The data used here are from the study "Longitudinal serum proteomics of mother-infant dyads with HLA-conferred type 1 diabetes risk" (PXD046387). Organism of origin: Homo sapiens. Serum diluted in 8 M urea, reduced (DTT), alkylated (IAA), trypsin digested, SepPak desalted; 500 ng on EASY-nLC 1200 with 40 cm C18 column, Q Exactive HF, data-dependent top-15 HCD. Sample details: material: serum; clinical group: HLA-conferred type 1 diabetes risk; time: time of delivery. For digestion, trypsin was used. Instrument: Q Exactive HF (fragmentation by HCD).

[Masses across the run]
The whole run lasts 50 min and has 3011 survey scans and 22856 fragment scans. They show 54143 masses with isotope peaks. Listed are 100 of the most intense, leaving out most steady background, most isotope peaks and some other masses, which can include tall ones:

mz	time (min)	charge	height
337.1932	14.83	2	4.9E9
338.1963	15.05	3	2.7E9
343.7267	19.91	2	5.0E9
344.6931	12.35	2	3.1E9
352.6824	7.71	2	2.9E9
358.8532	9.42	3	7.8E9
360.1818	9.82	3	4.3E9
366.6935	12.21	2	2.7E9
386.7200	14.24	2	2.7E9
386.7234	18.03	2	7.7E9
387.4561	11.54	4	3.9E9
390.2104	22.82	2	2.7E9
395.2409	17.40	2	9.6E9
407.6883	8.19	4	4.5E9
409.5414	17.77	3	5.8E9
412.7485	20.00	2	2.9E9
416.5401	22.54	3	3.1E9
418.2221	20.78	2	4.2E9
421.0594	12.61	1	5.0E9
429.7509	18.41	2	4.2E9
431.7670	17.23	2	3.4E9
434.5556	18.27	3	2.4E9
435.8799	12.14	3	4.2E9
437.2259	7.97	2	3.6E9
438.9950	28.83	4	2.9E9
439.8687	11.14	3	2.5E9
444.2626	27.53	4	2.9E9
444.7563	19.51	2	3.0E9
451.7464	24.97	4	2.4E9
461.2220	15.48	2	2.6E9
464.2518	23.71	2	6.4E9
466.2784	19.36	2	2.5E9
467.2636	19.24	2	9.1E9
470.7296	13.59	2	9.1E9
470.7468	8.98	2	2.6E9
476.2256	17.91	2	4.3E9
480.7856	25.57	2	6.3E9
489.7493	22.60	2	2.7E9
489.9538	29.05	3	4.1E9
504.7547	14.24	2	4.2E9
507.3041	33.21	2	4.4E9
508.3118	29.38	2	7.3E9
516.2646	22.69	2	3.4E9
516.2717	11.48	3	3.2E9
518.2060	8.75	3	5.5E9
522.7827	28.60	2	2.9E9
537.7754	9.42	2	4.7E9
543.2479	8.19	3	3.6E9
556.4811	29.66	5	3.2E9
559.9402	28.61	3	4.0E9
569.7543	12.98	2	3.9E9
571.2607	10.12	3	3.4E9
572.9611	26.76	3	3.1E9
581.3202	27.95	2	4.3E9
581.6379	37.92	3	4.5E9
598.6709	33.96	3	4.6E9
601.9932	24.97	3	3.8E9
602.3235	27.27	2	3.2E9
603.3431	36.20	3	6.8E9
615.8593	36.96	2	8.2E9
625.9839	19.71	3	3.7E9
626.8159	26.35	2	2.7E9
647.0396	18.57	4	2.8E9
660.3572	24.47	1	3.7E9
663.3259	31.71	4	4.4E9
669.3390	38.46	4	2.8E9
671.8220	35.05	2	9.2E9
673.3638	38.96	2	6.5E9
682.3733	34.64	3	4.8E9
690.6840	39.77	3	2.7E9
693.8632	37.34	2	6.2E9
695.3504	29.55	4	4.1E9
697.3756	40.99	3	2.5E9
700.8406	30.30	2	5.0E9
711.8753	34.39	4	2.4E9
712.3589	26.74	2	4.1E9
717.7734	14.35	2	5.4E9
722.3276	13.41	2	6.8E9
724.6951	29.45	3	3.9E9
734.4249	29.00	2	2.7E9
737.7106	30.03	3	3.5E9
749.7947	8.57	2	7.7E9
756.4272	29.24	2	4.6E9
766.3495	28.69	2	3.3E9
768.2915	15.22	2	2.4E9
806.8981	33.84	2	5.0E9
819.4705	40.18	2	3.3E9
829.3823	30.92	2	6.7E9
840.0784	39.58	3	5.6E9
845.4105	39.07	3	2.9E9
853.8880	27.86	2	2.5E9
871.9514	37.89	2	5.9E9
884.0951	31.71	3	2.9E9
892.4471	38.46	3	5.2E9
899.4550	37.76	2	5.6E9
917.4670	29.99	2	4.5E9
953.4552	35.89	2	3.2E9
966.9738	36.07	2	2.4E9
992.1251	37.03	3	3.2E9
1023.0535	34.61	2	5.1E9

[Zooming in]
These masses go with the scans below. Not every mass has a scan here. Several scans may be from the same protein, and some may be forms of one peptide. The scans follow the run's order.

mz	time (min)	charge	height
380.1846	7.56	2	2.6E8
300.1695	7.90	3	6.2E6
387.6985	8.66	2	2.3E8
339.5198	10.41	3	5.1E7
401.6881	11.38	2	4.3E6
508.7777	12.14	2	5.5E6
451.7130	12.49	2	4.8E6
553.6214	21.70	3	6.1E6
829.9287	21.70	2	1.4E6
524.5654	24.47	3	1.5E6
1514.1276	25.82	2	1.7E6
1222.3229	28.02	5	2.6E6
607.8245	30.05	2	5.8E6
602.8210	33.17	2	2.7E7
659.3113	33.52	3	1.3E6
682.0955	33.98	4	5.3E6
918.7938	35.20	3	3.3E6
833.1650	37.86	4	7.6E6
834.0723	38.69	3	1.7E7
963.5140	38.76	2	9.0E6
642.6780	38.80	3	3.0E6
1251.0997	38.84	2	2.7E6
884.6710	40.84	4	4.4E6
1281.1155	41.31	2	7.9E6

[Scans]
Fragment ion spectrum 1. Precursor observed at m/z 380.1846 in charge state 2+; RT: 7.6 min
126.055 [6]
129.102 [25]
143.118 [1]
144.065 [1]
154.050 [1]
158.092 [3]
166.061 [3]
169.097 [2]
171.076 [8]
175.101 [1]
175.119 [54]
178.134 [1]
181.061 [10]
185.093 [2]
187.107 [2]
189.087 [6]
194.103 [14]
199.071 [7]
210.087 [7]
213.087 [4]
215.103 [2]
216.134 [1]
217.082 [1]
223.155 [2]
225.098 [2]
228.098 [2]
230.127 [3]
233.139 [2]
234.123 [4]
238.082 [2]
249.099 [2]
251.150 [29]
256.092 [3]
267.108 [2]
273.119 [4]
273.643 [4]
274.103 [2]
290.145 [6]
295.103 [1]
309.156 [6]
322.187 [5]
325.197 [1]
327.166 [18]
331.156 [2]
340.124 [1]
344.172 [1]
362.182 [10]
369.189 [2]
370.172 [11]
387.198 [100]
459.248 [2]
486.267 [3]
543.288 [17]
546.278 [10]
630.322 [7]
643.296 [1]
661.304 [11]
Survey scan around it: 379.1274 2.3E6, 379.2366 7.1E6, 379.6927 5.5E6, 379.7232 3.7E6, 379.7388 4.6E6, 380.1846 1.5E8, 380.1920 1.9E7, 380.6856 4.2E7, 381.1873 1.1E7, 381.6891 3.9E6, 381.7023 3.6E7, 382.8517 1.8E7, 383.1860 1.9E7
Ions assigned:
  158.092 y1-NH3
  175.119 y1
  185.093 int PD-CO
  189.087 a2
  199.071 b2-H2O
  213.087 int PD
  217.082 b2
  256.092 b3-H2O
  273.119 y2-NH3
  274.103 b3
  290.145 y2
  369.189 y3-H2O
  370.172 y3-NH3
  387.198 y3
  486.267 y4
  543.288 y5
  630.322 y6
Candidates:
  ESGVPDR [99%]

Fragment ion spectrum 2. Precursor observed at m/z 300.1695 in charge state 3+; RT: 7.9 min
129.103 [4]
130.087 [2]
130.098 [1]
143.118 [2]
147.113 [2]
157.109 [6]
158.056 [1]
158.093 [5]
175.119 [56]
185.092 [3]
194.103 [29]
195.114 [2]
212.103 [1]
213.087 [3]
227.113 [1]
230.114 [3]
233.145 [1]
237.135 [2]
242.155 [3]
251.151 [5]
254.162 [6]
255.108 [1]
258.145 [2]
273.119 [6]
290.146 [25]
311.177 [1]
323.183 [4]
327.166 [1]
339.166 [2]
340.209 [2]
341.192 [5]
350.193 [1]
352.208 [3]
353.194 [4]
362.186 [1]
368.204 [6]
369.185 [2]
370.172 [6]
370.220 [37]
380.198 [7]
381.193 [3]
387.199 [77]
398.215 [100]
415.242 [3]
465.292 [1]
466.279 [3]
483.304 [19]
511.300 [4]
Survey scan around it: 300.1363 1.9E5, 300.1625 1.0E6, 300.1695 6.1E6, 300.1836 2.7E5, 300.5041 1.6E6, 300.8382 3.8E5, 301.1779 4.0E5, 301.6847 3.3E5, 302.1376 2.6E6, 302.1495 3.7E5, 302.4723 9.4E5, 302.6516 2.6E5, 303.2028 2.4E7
Ions assigned:
  157.109 y1-H2O
  158.093 y1-NH3
  175.119 y1
  185.092 int PS
  194.103 y3(2+)
  213.087 int PD
  237.135 b2-NH3
  254.162 b2
  258.145 int SGI
  273.119 y2-NH3
  290.146 y2
  323.183 b3-H2O
  341.192 b3
  369.185 y3-H2O
  370.172 y3-NH3
  370.220 a4
  381.193 b4-NH3
  387.199 y3
  398.215 b4
  483.304 a5
  511.300 b5
Candidates:
  RPSGIPDR with an M+1 precursor [99%]

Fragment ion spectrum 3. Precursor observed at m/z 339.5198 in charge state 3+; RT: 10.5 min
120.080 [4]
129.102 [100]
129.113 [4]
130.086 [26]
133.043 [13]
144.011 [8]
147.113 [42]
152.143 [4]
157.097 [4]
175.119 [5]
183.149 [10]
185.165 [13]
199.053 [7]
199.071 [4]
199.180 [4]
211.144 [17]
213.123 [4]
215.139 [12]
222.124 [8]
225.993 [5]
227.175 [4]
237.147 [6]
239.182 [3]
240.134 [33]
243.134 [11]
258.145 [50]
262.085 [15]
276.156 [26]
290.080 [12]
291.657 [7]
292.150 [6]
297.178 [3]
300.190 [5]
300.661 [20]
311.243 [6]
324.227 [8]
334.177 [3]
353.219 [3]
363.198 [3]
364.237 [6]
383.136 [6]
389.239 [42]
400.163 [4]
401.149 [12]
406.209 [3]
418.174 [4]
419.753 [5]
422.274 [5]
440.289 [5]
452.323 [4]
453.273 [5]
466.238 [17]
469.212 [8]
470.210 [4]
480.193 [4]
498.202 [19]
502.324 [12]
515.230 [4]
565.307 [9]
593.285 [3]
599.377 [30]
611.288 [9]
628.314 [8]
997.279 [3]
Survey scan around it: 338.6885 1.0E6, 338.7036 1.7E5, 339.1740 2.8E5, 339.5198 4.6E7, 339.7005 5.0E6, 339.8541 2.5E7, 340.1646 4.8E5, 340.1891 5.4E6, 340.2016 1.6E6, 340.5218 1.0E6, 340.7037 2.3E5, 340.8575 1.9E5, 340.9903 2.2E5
Ions assigned:
  129.102 y1-H2O
  130.086 y1-NH3
  133.043 a1
  147.113 y1
  183.149 int PL-CO
  199.180 int LL-CO
  211.144 int PL
  215.139 int LE-CO
  227.175 int LL
  243.134 int LE
  258.145 y2-H2O
  262.085 a2
  276.156 y2
  290.080 b2
  300.190 y5(2+)
  324.227 int PLL
  364.237 y6(2+)
  389.239 y3
  400.163 b3-H2O
  401.149 b3-NH3
  418.174 b3
  419.753 y7-H2O(2+)
  452.323 int KPLL
  453.273 int PLLE
  498.202 b4-NH3
  502.324 y4
  515.230 b4
  599.377 y5
  611.288 b5-NH3
  628.314 b5
Candidates:
  C[Carbamidomethyl]EKPLLEK [99%]

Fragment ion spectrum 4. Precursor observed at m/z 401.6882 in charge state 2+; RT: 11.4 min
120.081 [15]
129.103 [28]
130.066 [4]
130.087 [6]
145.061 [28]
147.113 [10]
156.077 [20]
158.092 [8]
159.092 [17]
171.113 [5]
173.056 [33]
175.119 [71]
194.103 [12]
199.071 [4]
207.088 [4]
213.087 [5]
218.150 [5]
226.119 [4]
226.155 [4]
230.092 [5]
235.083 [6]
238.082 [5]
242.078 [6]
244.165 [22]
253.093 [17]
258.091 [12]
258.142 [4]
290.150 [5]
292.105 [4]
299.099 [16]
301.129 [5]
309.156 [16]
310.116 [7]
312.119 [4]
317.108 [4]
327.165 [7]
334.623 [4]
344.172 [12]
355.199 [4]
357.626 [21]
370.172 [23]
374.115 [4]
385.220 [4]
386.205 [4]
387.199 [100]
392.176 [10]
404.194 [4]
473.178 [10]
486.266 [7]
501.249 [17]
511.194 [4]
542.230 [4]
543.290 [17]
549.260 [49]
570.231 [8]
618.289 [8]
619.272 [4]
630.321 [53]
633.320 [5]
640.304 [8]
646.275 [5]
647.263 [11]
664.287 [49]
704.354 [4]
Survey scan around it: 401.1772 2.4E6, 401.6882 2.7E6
Against scan 1, the neutral mass is about 43.01 Da heavier. The peaks in common include that scan's y1, y3, y4, y5 and y6. Shifted by that mass: scan 1's b3 to 317.108.
Ions assigned:
  145.061 a1
  158.092 y1-NH3
  173.056 b1
  175.119 y1
  213.087 int PD
  242.078 b2-H2O
  299.099 b3-H2O
  317.108 b3
  370.172 y3-NH3
  387.199 y3
  486.266 y4
  543.290 y5
  630.321 y6
Candidates:
  [Carbamyl]-ESGVPDR [90%]

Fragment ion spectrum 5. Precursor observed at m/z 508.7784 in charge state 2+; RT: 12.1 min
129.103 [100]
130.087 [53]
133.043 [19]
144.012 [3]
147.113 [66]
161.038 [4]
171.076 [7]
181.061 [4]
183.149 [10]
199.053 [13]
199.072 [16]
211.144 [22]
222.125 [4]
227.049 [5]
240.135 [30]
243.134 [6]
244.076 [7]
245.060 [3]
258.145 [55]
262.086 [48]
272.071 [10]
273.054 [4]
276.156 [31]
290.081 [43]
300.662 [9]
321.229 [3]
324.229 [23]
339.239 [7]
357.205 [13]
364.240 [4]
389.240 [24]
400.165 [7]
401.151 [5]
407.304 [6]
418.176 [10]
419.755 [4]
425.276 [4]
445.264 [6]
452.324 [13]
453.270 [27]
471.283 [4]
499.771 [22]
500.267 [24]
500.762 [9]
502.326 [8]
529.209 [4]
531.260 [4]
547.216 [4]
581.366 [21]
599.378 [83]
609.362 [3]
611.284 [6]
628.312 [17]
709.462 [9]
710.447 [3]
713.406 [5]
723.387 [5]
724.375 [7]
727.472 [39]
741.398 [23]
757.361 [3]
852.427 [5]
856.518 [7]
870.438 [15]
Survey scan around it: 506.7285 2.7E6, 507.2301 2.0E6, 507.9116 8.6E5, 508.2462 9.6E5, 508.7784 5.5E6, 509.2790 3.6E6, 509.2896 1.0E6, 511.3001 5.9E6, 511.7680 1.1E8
The same neutral mass as scan 3, in a different charge state, but 2 min later. The peaks in common include scan 3's b3, b5, y1, y2, y3, y4, y5 and y6(2+).
Ions assigned:
  129.103 y1-H2O
  130.087 y1-NH3
  133.043 a1
  147.113 y1
  183.149 int PL-CO
  211.144 int PL
  243.134 int LE
  258.145 y2-H2O
  262.086 a2
  272.071 b2-H2O
  276.156 y2
  290.081 b2
  324.229 int PLL
  339.239 int KPL
  364.240 y6(2+)
  389.240 y3
  400.165 b3-H2O
  401.151 b3-NH3
  418.176 b3
  419.755 y7-H2O(2+)
  452.324 int KPLL
  453.270 int PLLE
  499.771 p-H2O(2+)
  500.267 p-NH3(2+)
  502.326 y4
  581.366 y5-H2O
  599.378 y5
  611.284 b5-NH3
  628.312 b5
  709.462 y6-H2O
  710.447 y6-NH3
  713.406 a6
  723.387 b6-H2O
  724.375 b6-NH3
  727.472 y6
  741.398 b6
  852.427 b7-H2O
  856.518 y7
  870.438 b7
Candidates:
  C[Carbamidomethyl]EKPLLEK [99%]

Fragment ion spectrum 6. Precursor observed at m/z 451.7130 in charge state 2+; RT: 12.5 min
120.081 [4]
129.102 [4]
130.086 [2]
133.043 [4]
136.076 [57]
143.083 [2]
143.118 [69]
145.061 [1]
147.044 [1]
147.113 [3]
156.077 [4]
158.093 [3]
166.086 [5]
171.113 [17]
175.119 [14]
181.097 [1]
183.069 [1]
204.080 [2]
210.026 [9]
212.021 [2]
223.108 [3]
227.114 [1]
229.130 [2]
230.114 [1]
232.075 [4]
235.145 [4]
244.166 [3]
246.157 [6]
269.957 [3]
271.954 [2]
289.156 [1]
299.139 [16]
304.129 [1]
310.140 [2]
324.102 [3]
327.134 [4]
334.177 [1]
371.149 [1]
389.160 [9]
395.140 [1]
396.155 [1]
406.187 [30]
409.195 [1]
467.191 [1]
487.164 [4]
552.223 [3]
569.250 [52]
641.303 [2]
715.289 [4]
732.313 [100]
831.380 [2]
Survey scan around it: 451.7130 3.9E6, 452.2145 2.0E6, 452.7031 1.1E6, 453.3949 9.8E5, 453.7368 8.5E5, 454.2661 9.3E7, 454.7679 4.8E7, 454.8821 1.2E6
Ions assigned:
  133.043 Imm-C(cam)
  136.076 Imm-Y
  143.118 a2
  158.093 y1-NH3
  171.113 b2
  175.119 y1
  204.080 int C[Carbamidomethyl]A-CO
  229.130 y2-NH3
  232.075 int C[Carbamidomethyl]A
  246.157 y2
  299.139 int YY-CO
  324.102 int YC[Carbamidomethyl]
  327.134 int YY
  334.177 b3
  389.160 y3-NH3
  395.140 int YC[Carbamidomethyl]A
  406.187 y3
  487.164 int YYC[Carbamidomethyl]
  552.223 y4-NH3
  569.250 y4
  715.289 y5-NH3
  732.313 y5
  831.380 y6
Candidates:
  AVYYC[Carbamidomethyl]AR [99%]

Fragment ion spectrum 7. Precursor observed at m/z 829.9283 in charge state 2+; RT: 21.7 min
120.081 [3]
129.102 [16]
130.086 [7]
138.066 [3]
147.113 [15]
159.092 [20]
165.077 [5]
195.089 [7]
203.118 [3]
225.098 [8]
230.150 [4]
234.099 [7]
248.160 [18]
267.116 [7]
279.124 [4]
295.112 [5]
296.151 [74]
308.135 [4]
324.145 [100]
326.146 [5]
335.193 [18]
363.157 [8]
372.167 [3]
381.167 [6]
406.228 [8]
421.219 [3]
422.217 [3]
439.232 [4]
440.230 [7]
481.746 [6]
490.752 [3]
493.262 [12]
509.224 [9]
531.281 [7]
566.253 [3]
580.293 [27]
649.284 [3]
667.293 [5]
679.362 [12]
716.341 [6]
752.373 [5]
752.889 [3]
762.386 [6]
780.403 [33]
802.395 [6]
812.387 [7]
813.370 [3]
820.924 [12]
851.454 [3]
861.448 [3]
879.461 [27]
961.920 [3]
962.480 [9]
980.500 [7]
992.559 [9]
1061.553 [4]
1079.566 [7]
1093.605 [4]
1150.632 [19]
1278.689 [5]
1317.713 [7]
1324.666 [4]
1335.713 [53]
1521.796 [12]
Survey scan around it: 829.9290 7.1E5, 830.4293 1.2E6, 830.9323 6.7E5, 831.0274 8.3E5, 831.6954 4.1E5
Ions assigned:
  129.102 y1-H2O
  130.086 y1-NH3
  147.113 y1
  159.092 Imm-W
  230.150 y2-H2O
  248.160 y2
  296.151 a2
  324.145 b2
  335.193 y3
  363.157 b3-H2O
  372.167 int WGQ
  381.167 b3
  406.228 y4
  440.230 b8(2+)
  481.746 b9-H2O(2+)
  490.752 b9(2+)
  493.262 y5
  509.224 b4
  531.281 b10-H2O(2+)
  566.253 b5
  580.293 y6
  649.284 b6-H2O
  667.293 b6
  679.362 y7
  752.889 y15-NH3(2+)
  780.403 y8
  820.924 p-H2O(2+)
  861.448 b8-H2O
  962.480 b9-H2O
  980.500 b9
  992.559 y10
  1061.553 b10-H2O
  1079.566 b10
  1093.605 y11
  1150.632 y12
  1278.689 y13
  1317.713 y14-H2O
  1324.666 b13
  1335.713 y14
  1521.796 y15
Candidates:
  HWGQGTLVTVSSASTK [99%]

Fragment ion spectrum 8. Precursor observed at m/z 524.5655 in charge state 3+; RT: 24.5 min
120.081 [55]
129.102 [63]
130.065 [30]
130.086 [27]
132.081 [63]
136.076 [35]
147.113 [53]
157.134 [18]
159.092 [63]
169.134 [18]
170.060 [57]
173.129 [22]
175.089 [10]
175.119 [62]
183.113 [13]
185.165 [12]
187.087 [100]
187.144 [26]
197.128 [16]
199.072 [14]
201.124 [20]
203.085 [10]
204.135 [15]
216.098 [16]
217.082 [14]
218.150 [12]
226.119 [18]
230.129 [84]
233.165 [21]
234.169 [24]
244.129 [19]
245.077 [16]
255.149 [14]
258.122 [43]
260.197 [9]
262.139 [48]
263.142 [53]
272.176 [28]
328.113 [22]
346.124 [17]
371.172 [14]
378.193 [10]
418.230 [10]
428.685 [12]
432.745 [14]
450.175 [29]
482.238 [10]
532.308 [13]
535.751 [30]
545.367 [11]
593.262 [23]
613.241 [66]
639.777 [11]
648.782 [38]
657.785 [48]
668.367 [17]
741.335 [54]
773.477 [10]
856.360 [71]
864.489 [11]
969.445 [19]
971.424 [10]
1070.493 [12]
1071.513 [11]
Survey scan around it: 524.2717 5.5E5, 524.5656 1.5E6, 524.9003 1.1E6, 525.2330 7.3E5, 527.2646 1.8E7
Ions assigned:
  136.076 Imm-Y
  159.092 Imm-W
  175.119 y1
  230.129 a2
  258.122 b2
  328.113 int EDT-H2O
  346.124 int EDT
  371.172 y5(2+)
  428.685 y6(2+)
  450.175 y3
  535.751 y8(2+)
  593.262 y9(2+)
  613.241 y4
  648.782 y10-H2O(2+)
  657.785 y10(2+)
  741.335 y5
  856.360 y6
  969.445 y7
  1070.493 y8
Candidates:
  AWEDTLDKYC[Carbamidomethyl]DR [99%]

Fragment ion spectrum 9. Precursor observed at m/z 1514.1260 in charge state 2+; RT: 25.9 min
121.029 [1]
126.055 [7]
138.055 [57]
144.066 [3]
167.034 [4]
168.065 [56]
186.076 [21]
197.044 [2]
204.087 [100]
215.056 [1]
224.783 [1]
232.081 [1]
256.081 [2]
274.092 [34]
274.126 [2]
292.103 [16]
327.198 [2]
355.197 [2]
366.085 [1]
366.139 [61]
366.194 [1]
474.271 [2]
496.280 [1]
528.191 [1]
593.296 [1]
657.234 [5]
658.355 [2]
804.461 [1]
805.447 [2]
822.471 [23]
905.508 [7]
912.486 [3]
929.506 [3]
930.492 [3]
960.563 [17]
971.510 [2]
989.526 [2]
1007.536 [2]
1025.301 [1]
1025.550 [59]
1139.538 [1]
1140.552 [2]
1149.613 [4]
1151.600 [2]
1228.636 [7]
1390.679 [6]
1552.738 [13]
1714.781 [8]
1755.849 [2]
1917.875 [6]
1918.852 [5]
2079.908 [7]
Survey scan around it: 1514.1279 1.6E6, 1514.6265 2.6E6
Ions assigned:
  138.055 oxonium HexNAc fragment
  144.066 oxonium HexNAc fragment
  168.065 oxonium HexNAc-2H2O
  186.076 oxonium HexNAc-H2O
  204.087 oxonium HexNAc
  274.092 oxonium NeuAc-H2O
  292.103 oxonium NeuAc
  327.198 b3
  366.139 oxonium HexHexNAc
  474.271 b4
  496.280 y4
  528.191 oxonium Hex2HexNAc
  593.296 y5-NH3
  657.234 oxonium HexHexNAcNeuAc
  658.355 b6-H2O
  822.471 Y0
  1025.550 Y1
  1228.636 Y2
  1390.679 Y3
  1552.738 Y4
  1714.781 Y5
Candidates:
  VLN[Glycan:HexNAc4Hex5NeuAc2]FTTK [90%]

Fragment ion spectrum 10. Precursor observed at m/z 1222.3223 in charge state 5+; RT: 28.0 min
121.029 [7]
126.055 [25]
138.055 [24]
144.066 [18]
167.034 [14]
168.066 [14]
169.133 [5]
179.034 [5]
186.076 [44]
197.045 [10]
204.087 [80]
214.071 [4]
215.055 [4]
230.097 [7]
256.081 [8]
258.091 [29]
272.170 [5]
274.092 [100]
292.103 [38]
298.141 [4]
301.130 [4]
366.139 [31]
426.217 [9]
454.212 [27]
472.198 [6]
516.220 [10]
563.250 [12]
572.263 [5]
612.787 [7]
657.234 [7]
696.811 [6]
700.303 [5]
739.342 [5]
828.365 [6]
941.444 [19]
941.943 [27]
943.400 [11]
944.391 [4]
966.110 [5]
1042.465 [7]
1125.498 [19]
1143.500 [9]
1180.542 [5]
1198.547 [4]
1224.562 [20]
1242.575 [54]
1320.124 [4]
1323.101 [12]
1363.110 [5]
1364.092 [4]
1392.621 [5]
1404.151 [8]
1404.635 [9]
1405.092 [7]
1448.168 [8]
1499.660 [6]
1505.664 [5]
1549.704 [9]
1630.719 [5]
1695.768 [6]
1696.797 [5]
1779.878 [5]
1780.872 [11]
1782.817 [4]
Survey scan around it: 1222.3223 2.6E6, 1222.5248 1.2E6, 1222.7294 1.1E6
Ions assigned: none
Candidates: unidentified

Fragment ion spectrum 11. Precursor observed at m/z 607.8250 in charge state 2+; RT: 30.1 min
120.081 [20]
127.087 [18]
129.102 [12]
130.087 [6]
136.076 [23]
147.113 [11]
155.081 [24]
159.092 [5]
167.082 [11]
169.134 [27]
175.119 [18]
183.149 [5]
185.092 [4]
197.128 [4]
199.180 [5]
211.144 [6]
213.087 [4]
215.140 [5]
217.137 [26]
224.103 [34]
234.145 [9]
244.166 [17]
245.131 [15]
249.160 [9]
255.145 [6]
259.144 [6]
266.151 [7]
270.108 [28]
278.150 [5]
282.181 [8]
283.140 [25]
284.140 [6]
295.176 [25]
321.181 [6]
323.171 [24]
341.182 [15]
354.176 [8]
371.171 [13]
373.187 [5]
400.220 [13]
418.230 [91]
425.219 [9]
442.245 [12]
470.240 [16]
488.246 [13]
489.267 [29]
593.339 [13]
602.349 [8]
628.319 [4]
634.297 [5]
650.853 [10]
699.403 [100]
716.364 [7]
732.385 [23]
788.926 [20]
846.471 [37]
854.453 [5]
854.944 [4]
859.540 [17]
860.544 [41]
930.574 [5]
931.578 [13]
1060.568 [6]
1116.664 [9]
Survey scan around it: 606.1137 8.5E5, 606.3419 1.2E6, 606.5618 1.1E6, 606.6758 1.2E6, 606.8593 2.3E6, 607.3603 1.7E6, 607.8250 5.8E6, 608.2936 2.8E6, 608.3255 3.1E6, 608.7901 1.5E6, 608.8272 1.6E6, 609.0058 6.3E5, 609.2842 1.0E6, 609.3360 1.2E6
Ions assigned:
  120.081 Imm-F
  127.087 a2
  129.102 y1-H2O
  130.087 y1-NH3
  147.113 y1
  155.081 b2
  234.145 y2
  270.108 b3
  282.181 int PLA
  321.181 y3
  400.220 y4-H2O
  418.230 y4
  489.267 y5
  602.349 y6
  699.403 y7
  846.471 y8
  1060.568 y10
Candidates:
  GPS[Formyl]VFPLAPSSK [85%]

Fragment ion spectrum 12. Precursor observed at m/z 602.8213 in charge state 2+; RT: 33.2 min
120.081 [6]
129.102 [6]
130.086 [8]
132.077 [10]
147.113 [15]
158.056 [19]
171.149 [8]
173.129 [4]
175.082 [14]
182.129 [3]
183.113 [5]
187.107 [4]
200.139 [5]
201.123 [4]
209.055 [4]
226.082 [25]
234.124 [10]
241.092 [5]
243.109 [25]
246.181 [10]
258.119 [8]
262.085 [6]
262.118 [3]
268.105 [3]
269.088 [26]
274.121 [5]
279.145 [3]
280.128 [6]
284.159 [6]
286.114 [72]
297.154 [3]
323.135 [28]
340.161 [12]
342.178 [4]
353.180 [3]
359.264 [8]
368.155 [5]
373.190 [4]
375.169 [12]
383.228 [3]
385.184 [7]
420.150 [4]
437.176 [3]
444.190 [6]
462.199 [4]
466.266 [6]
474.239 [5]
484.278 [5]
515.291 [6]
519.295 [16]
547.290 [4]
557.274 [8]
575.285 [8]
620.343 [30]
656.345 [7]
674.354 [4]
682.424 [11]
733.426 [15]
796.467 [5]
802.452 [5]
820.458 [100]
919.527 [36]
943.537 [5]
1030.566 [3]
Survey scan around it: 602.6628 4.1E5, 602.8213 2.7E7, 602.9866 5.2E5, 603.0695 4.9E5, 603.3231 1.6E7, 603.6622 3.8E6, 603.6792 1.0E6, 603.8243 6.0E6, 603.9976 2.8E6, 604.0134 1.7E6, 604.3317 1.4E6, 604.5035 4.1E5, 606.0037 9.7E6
Ions assigned:
  129.102 y1-H2O
  130.086 y1-NH3
  147.113 y1
  158.056 b1
  173.129 int SL-CO
  183.113 int SL-H2O
  187.107 int VS
  201.123 int SL
  246.181 y2
  258.119 a2
  262.085 int TC[Carbamidomethyl]
  268.105 b2-H2O
  269.088 b2-NH3
  274.121 int C[Carbamidomethyl]L
  286.114 b2
  359.264 y3
  368.155 b3-NH3
  373.190 int C[Carbamidomethyl]LV
  375.169 int LTC[Carbamidomethyl]
  385.184 b3
  462.199 int SLTC[Carbamidomethyl]
  474.239 int TC[Carbamidomethyl]LV
  515.291 y9-H2O(2+)
  519.295 y4
  620.343 y5
  733.426 y6
  802.452 y7-H2O
  820.458 y7
  919.527 y8
  1030.566 y9-NH3
Candidates:
  [Carbamyl]-NQVSLTC[Carbamidomethyl]LVK [80%]

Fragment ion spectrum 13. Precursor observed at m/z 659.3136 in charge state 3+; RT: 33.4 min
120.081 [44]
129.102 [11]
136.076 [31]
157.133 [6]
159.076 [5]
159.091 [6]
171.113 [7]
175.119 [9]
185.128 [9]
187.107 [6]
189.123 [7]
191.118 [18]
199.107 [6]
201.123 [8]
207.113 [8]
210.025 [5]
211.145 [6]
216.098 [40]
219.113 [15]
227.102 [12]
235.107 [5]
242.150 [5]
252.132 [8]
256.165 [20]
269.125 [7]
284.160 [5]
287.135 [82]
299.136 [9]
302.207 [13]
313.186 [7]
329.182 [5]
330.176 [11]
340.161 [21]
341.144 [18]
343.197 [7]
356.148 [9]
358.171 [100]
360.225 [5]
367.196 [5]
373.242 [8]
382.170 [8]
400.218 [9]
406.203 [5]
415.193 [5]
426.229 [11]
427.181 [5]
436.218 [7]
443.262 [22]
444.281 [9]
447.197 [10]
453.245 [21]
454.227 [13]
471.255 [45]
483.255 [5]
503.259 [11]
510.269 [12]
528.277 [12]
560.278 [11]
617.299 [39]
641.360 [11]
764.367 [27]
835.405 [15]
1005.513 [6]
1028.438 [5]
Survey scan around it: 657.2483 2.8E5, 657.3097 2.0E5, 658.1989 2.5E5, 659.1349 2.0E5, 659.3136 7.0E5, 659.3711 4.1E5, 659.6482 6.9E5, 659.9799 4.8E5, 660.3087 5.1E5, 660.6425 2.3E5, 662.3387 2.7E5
Ions assigned:
  120.081 Imm-F
  136.076 Imm-Y
  175.119 y1
  191.118 a2
  219.113 b2
  242.150 int AGL
  252.132 y5(2+)
  269.125 int GGPG
  299.136 int GPGS
  313.186 int AGLA
  406.203 y4
  427.181 int PEEA
  503.259 y5
  560.278 y6
  617.299 y7
  764.367 y8
  835.405 y9
  1005.513 y11
  1028.438 b9
Candidates:
  AFYYPEEAGLAFGGPGSSR [99%]

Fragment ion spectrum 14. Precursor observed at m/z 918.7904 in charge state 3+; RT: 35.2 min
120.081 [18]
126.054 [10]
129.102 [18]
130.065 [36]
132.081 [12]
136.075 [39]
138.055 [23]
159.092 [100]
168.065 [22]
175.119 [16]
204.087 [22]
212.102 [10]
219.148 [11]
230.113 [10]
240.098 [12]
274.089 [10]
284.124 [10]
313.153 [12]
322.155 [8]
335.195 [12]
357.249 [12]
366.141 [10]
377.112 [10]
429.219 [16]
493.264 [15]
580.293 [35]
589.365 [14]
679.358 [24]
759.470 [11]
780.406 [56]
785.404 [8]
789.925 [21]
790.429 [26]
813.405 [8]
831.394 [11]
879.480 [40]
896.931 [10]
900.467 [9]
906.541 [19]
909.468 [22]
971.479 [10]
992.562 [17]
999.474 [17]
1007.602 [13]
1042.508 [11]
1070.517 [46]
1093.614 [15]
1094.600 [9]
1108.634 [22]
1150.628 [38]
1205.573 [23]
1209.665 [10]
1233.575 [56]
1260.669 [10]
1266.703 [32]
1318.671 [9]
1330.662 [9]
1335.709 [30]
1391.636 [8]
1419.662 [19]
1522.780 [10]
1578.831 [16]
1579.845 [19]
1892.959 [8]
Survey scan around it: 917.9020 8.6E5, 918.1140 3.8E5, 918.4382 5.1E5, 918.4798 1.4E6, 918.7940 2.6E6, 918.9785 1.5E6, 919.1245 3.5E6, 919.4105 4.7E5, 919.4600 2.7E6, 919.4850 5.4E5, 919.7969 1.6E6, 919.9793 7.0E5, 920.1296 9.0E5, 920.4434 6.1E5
Ions assigned: none
Candidates: unidentified

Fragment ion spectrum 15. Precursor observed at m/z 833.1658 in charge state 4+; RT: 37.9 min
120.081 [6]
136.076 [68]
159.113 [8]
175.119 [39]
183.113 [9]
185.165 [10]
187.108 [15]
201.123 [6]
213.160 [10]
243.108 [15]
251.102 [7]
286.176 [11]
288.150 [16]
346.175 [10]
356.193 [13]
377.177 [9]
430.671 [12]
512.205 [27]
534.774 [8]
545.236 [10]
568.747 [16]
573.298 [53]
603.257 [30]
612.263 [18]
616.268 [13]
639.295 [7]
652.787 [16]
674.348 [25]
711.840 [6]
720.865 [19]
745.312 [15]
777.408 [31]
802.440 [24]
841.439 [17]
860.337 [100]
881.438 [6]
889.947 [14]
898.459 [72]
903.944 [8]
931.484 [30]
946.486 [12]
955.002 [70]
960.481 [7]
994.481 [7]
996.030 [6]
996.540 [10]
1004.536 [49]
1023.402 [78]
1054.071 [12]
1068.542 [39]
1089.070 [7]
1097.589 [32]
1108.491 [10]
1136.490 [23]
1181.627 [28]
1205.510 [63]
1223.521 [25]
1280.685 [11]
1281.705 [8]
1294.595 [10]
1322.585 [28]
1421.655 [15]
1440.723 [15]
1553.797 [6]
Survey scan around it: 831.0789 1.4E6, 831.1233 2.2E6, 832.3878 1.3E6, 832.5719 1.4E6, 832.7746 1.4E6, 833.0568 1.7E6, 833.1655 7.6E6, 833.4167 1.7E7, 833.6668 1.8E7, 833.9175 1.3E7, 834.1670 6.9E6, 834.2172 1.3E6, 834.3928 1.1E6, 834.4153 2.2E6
Ions assigned:
  136.076 Imm-Y
  159.113 int SV-CO
  175.119 y1
  183.113 int LS-H2O
  185.165 int VL-CO
  187.108 int SV
  201.123 int LS
  213.160 int VL
  243.108 int NQ
  286.176 int SVV
  288.150 b2
  356.193 int LNQ
  377.177 y3
  430.671 b7(2+)
  512.205 b8(2+)
  534.774 y9(2+)
  545.236 b4
  568.747 b9(2+)
  573.298 y5
  603.257 b10-H2O(2+)
  612.263 b10(2+)
  616.268 b5
  652.787 b11-H2O(2+)
  674.348 y6
  720.865 y12(2+)
  745.312 b6
  777.408 y13(2+)
  802.440 y7
  841.439 y14(2+)
  860.337 b7
  889.947 y15-NH3(2+)
  898.459 y15(2+)
  931.484 y8
  946.486 y16-NH3(2+)
  955.002 y16(2+)
  996.030 y17-NH3(2+)
  1004.536 y17(2+)
  1023.402 b8
  1054.071 y18(2+)
  1068.542 y9
  1089.070 y19-NH3(2+)
  1097.589 y19(2+)
  1108.491 a9
  1136.490 b9
  1181.627 y10
  1205.510 b10-H2O
  1223.521 b10
  1280.685 y11
  1294.595 a11
  1322.585 b11
  1421.655 b12
  1440.723 y12
  1553.797 y13
Candidates:
  RMPC[Carbamidomethyl]AEDYLSVVLNQLC[Carbamidomethyl]VLHEKTPVSDR [99%]

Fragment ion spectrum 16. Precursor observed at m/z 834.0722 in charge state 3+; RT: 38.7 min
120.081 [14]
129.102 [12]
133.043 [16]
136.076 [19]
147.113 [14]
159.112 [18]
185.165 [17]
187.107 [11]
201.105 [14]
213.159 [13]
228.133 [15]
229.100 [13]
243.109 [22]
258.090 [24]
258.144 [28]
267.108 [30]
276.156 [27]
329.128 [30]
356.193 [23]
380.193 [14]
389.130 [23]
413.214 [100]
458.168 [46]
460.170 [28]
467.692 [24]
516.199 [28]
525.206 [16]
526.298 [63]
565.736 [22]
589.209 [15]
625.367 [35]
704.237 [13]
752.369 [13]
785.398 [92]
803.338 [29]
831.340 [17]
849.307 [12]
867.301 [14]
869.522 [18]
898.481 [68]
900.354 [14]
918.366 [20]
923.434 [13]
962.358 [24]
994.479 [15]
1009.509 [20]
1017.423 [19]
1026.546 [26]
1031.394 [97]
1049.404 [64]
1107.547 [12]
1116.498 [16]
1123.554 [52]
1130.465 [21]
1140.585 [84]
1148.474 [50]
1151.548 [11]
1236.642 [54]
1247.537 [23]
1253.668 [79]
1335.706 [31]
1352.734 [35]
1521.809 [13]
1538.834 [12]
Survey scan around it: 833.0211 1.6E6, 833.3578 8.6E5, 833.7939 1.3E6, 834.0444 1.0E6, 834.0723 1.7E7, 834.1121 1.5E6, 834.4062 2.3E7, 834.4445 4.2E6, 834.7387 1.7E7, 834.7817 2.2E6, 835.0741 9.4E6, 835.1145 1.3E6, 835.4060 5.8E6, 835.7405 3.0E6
Ions assigned: none
Candidates: no reliable match

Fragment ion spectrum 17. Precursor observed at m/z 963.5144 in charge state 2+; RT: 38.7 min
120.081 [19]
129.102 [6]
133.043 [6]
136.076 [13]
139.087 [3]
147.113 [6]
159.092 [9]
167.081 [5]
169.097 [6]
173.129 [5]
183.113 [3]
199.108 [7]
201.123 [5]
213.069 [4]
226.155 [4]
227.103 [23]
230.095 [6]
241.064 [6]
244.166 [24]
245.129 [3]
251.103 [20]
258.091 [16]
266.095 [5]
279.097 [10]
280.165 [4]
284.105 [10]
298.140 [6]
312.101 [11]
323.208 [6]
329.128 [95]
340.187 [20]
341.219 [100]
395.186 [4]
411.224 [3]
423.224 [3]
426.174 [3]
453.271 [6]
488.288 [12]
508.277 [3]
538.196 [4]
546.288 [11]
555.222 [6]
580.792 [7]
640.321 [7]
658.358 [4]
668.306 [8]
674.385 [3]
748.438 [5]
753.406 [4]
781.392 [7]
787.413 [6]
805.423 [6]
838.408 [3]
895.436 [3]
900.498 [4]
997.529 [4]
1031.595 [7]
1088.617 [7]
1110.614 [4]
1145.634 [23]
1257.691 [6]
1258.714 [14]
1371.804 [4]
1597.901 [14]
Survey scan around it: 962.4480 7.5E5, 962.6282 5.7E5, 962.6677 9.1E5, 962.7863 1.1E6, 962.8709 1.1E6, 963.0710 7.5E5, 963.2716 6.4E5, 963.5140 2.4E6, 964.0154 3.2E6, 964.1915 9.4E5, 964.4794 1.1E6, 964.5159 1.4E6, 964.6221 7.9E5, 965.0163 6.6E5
Ions assigned:
  120.081 Imm-F
  129.102 y1-H2O
  133.043 a1
  147.113 y1
  169.097 int PA
  199.108 int PE-CO
  226.155 y2-H2O
  227.103 int PE
  230.095 a2
  244.166 y2
  245.129 int FP
  258.091 b2
  298.140 int APE
  323.208 y3-H2O
  329.128 b3
  340.187 int PEL
  341.219 y3
  411.224 int APEL
  453.271 int PELL
  488.288 y4
  508.277 int PAPEL
  555.222 b5
  668.306 b6
  748.438 y6
  781.392 b7
  838.408 b8
  895.436 b9
  1031.595 y9
  1088.617 y10
  1145.634 y11
  1258.714 y12
  1371.804 y13
  1597.901 y15
Candidates:
  C[Carbamidomethyl]PAPELLGGPSVFLFPPK [99%]

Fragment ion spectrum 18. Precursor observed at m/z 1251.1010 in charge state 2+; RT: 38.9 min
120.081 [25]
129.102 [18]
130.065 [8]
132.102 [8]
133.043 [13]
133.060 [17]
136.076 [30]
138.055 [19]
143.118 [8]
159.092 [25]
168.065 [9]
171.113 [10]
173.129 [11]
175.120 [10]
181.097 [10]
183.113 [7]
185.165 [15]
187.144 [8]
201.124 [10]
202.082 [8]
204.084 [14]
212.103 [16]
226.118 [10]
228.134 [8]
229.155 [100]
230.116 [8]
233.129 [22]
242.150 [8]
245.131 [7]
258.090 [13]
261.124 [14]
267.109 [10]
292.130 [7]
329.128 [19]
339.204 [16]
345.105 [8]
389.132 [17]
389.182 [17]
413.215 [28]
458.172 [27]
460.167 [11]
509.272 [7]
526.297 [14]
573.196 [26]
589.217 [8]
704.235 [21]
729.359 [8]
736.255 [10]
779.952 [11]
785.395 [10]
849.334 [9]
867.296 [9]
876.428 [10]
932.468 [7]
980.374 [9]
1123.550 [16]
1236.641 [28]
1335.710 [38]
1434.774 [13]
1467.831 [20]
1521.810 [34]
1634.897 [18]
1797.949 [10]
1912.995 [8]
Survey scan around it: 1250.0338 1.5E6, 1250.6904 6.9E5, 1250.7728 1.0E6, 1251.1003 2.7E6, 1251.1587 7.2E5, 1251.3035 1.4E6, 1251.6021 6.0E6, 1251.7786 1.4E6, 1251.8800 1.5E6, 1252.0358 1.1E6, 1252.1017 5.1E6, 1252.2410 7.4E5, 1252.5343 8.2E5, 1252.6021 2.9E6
Ions assigned:
  129.102 y1-H2O
  133.043 Imm-C(cam)
  136.076 Imm-Y
  329.128 int PC[Carbamidomethyl]A
  389.132 b3
  413.215 y3
  458.172 int PC[Carbamidomethyl]AE
  460.167 b4
  509.272 y4-NH3
  526.297 y4
  573.196 int PC[Carbamidomethyl]AED
  589.217 b5
  704.235 b6
  736.255 int PC[Carbamidomethyl]AEDY
  785.395 y6
  867.296 b7
  980.374 b8
  1123.550 y9
  1236.641 y10
  1335.710 y11
  1434.774 y12
  1521.810 y13
  1634.897 y14
  1797.949 y15
  1912.995 y16
Candidates:
  MPC[Carbamidomethyl]AEDYLSVVLN[Ammonia-loss]QLC[Carbamidomethyl]VLHEK [55%]
  MPC[Carbamidomethyl]AEDYLSVVLNQ[Ammonia-loss]LC[Carbamidomethyl]VLHEK [20%]
The fragments leave the site open.

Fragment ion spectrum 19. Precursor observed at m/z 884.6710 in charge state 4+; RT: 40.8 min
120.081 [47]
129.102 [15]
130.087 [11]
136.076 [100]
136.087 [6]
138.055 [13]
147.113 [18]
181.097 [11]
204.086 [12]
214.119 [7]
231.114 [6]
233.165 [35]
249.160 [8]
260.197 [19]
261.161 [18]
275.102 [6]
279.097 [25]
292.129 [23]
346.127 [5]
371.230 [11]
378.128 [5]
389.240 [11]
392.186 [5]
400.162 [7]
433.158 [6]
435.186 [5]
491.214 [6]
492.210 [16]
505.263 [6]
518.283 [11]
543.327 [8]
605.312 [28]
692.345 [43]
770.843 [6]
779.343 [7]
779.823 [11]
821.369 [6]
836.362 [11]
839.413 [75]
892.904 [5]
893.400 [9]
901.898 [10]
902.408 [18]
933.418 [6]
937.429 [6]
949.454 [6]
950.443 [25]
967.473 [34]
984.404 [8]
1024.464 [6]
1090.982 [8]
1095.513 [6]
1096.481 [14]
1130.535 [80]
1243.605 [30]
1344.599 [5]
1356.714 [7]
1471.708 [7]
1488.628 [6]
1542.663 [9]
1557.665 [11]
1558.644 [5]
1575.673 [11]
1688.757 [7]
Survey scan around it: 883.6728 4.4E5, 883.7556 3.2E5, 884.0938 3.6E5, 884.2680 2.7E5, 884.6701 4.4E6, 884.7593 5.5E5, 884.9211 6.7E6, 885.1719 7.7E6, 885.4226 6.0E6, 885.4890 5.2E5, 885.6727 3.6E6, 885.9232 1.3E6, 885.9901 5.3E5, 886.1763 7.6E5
Ions assigned:
  120.081 Imm-F
  129.102 y1-H2O
  130.087 y1-NH3
  136.076 Imm-Y
  147.113 y1
  214.119 int GGV
  233.165 a2
  260.197 y2
  261.161 b2
  279.097 int YD
  292.129 int YQ
  346.127 int SEE
  371.230 y3-H2O
  378.128 int FDD
  389.240 y3
  433.158 int SSEE
  435.186 int GVYD
  491.214 b4
  505.263 int YDLL
  518.283 y4
  605.312 y5
  692.345 y6
  779.343 b14-H2O(2+)
  839.413 y7
  892.904 b17-H2O(2+)
  893.400 b17-H2O(2+) M+1
  901.898 b17(2+)
  933.418 b8
  949.454 y8-H2O
  950.443 y8-NH3
  967.473 y8
  1096.481 b9
  1130.535 y9
  1243.605 y10
  1344.599 b11
  1356.714 y11
  1488.628 b13
  1557.665 b14-H2O
  1575.673 b14
  1688.757 b15
Candidates:
  IFDDFGTHYFTSGSLGGVYDLLYQFSSEELK [99%]

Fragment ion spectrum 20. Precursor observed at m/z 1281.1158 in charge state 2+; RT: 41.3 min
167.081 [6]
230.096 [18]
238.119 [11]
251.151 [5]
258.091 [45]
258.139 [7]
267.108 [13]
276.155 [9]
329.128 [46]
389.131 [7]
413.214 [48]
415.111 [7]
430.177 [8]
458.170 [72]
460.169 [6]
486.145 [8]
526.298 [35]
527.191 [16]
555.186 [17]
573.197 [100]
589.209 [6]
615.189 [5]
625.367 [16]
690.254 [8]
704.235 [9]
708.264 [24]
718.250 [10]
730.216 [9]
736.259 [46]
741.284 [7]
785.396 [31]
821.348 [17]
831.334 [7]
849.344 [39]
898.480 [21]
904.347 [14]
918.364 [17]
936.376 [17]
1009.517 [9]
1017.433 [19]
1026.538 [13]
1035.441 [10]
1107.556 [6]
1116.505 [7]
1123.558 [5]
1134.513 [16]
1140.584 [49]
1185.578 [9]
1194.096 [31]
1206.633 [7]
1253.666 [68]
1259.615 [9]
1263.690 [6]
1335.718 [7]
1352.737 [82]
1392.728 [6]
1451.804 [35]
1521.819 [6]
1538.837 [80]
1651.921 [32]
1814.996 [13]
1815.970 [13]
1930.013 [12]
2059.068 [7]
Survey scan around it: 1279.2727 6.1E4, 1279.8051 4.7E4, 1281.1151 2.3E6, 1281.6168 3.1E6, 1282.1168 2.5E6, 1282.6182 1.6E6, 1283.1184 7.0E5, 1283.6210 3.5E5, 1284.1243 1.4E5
Ions assigned: none
Candidates: unidentified

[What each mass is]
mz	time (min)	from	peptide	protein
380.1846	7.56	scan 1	ESGVPDR	IGKV4-1
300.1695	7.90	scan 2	RPSGIPDR with an M+1 precursor	IGLV1-51 (or a close relative)
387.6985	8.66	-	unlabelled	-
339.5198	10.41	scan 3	C[Carbamidomethyl]EKPLLEK	ALB
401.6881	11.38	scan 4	[Carbamyl]-ESGVPDR	IGKV4-1
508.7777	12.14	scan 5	C[Carbamidomethyl]EKPLLEK	ALB
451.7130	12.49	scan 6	AVYYC[Carbamidomethyl]AR	Immunoglobulin gamma-1 heavy chain (P0DOX5) (or a close relative)
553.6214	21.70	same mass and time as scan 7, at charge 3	HWGQGTLVTVSSASTK	Immunoglobulin gamma-1 heavy chain (P0DOX5)
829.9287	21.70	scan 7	HWGQGTLVTVSSASTK	Immunoglobulin gamma-1 heavy chain (P0DOX5)
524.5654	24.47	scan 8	AWEDTLDKYC[Carbamidomethyl]DR	ECM1
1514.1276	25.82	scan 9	VLN[Glycan:HexNAc4Hex5NeuAc2]FTTK	C6
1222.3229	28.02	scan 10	unlabelled	-
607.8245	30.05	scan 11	GPS[Formyl]VFPLAPSSK	Immunoglobulin gamma-1 heavy chain (P0DOX5) (or a close relative)
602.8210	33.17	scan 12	[Carbamyl]-NQVSLTC[Carbamidomethyl]LVK (uncertain)	Immunoglobulin gamma-1 heavy chain (P0DOX5) (or a close relative), if the peptide is right
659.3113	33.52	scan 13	AFYYPEEAGLAFGGPGSSR	DBH
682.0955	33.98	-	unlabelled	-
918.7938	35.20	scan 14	unlabelled	-
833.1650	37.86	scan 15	RMPC[Carbamidomethyl]AEDYLSVVLNQLC[Carbamidomethyl]VLHEKTPVSDR	ALB
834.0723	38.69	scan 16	unlabelled	-
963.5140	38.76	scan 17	C[Carbamidomethyl]PAPELLGGPSVFLFPPK	Immunoglobulin gamma-1 heavy chain (P0DOX5) (or a close relative)
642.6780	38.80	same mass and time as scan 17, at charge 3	C[Carbamidomethyl]PAPELLGGPSVFLFPPK	Immunoglobulin gamma-1 heavy chain (P0DOX5) (or a close relative)
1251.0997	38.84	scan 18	MPC[Carbamidomethyl]AEDYLSVVLN[Ammonia-loss]QLC[Carbamidomethyl]VLHEK (uncertain)	ALB, if the peptide is right
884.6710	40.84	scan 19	IFDDFGTHYFTSGSLGGVYDLLYQFSSEELK	C6
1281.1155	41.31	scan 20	unlabelled	-

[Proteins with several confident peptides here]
- Scans 3, 5 and 15: 2 peptides of Albumin (ALB, P02768). These scans cover residues 303-310 and 469-496 of its 609 residues. Scan 18 may belong here too.
- Scans 6, 7, 11 and 17: 4 peptides of Immunoglobulin gamma-1 heavy chain (P0DOX5). These scans cover residues 92-98, 108-135 and 231-248 of its 449 residues. 3 of the peptides could also come from a close relative. Scan 12 may belong here too.
- Scans 9 and 19: 2 peptides of Complement component C6 (C6, P13671). These scans cover residues 322-328 and 357-387 of its 934 residues.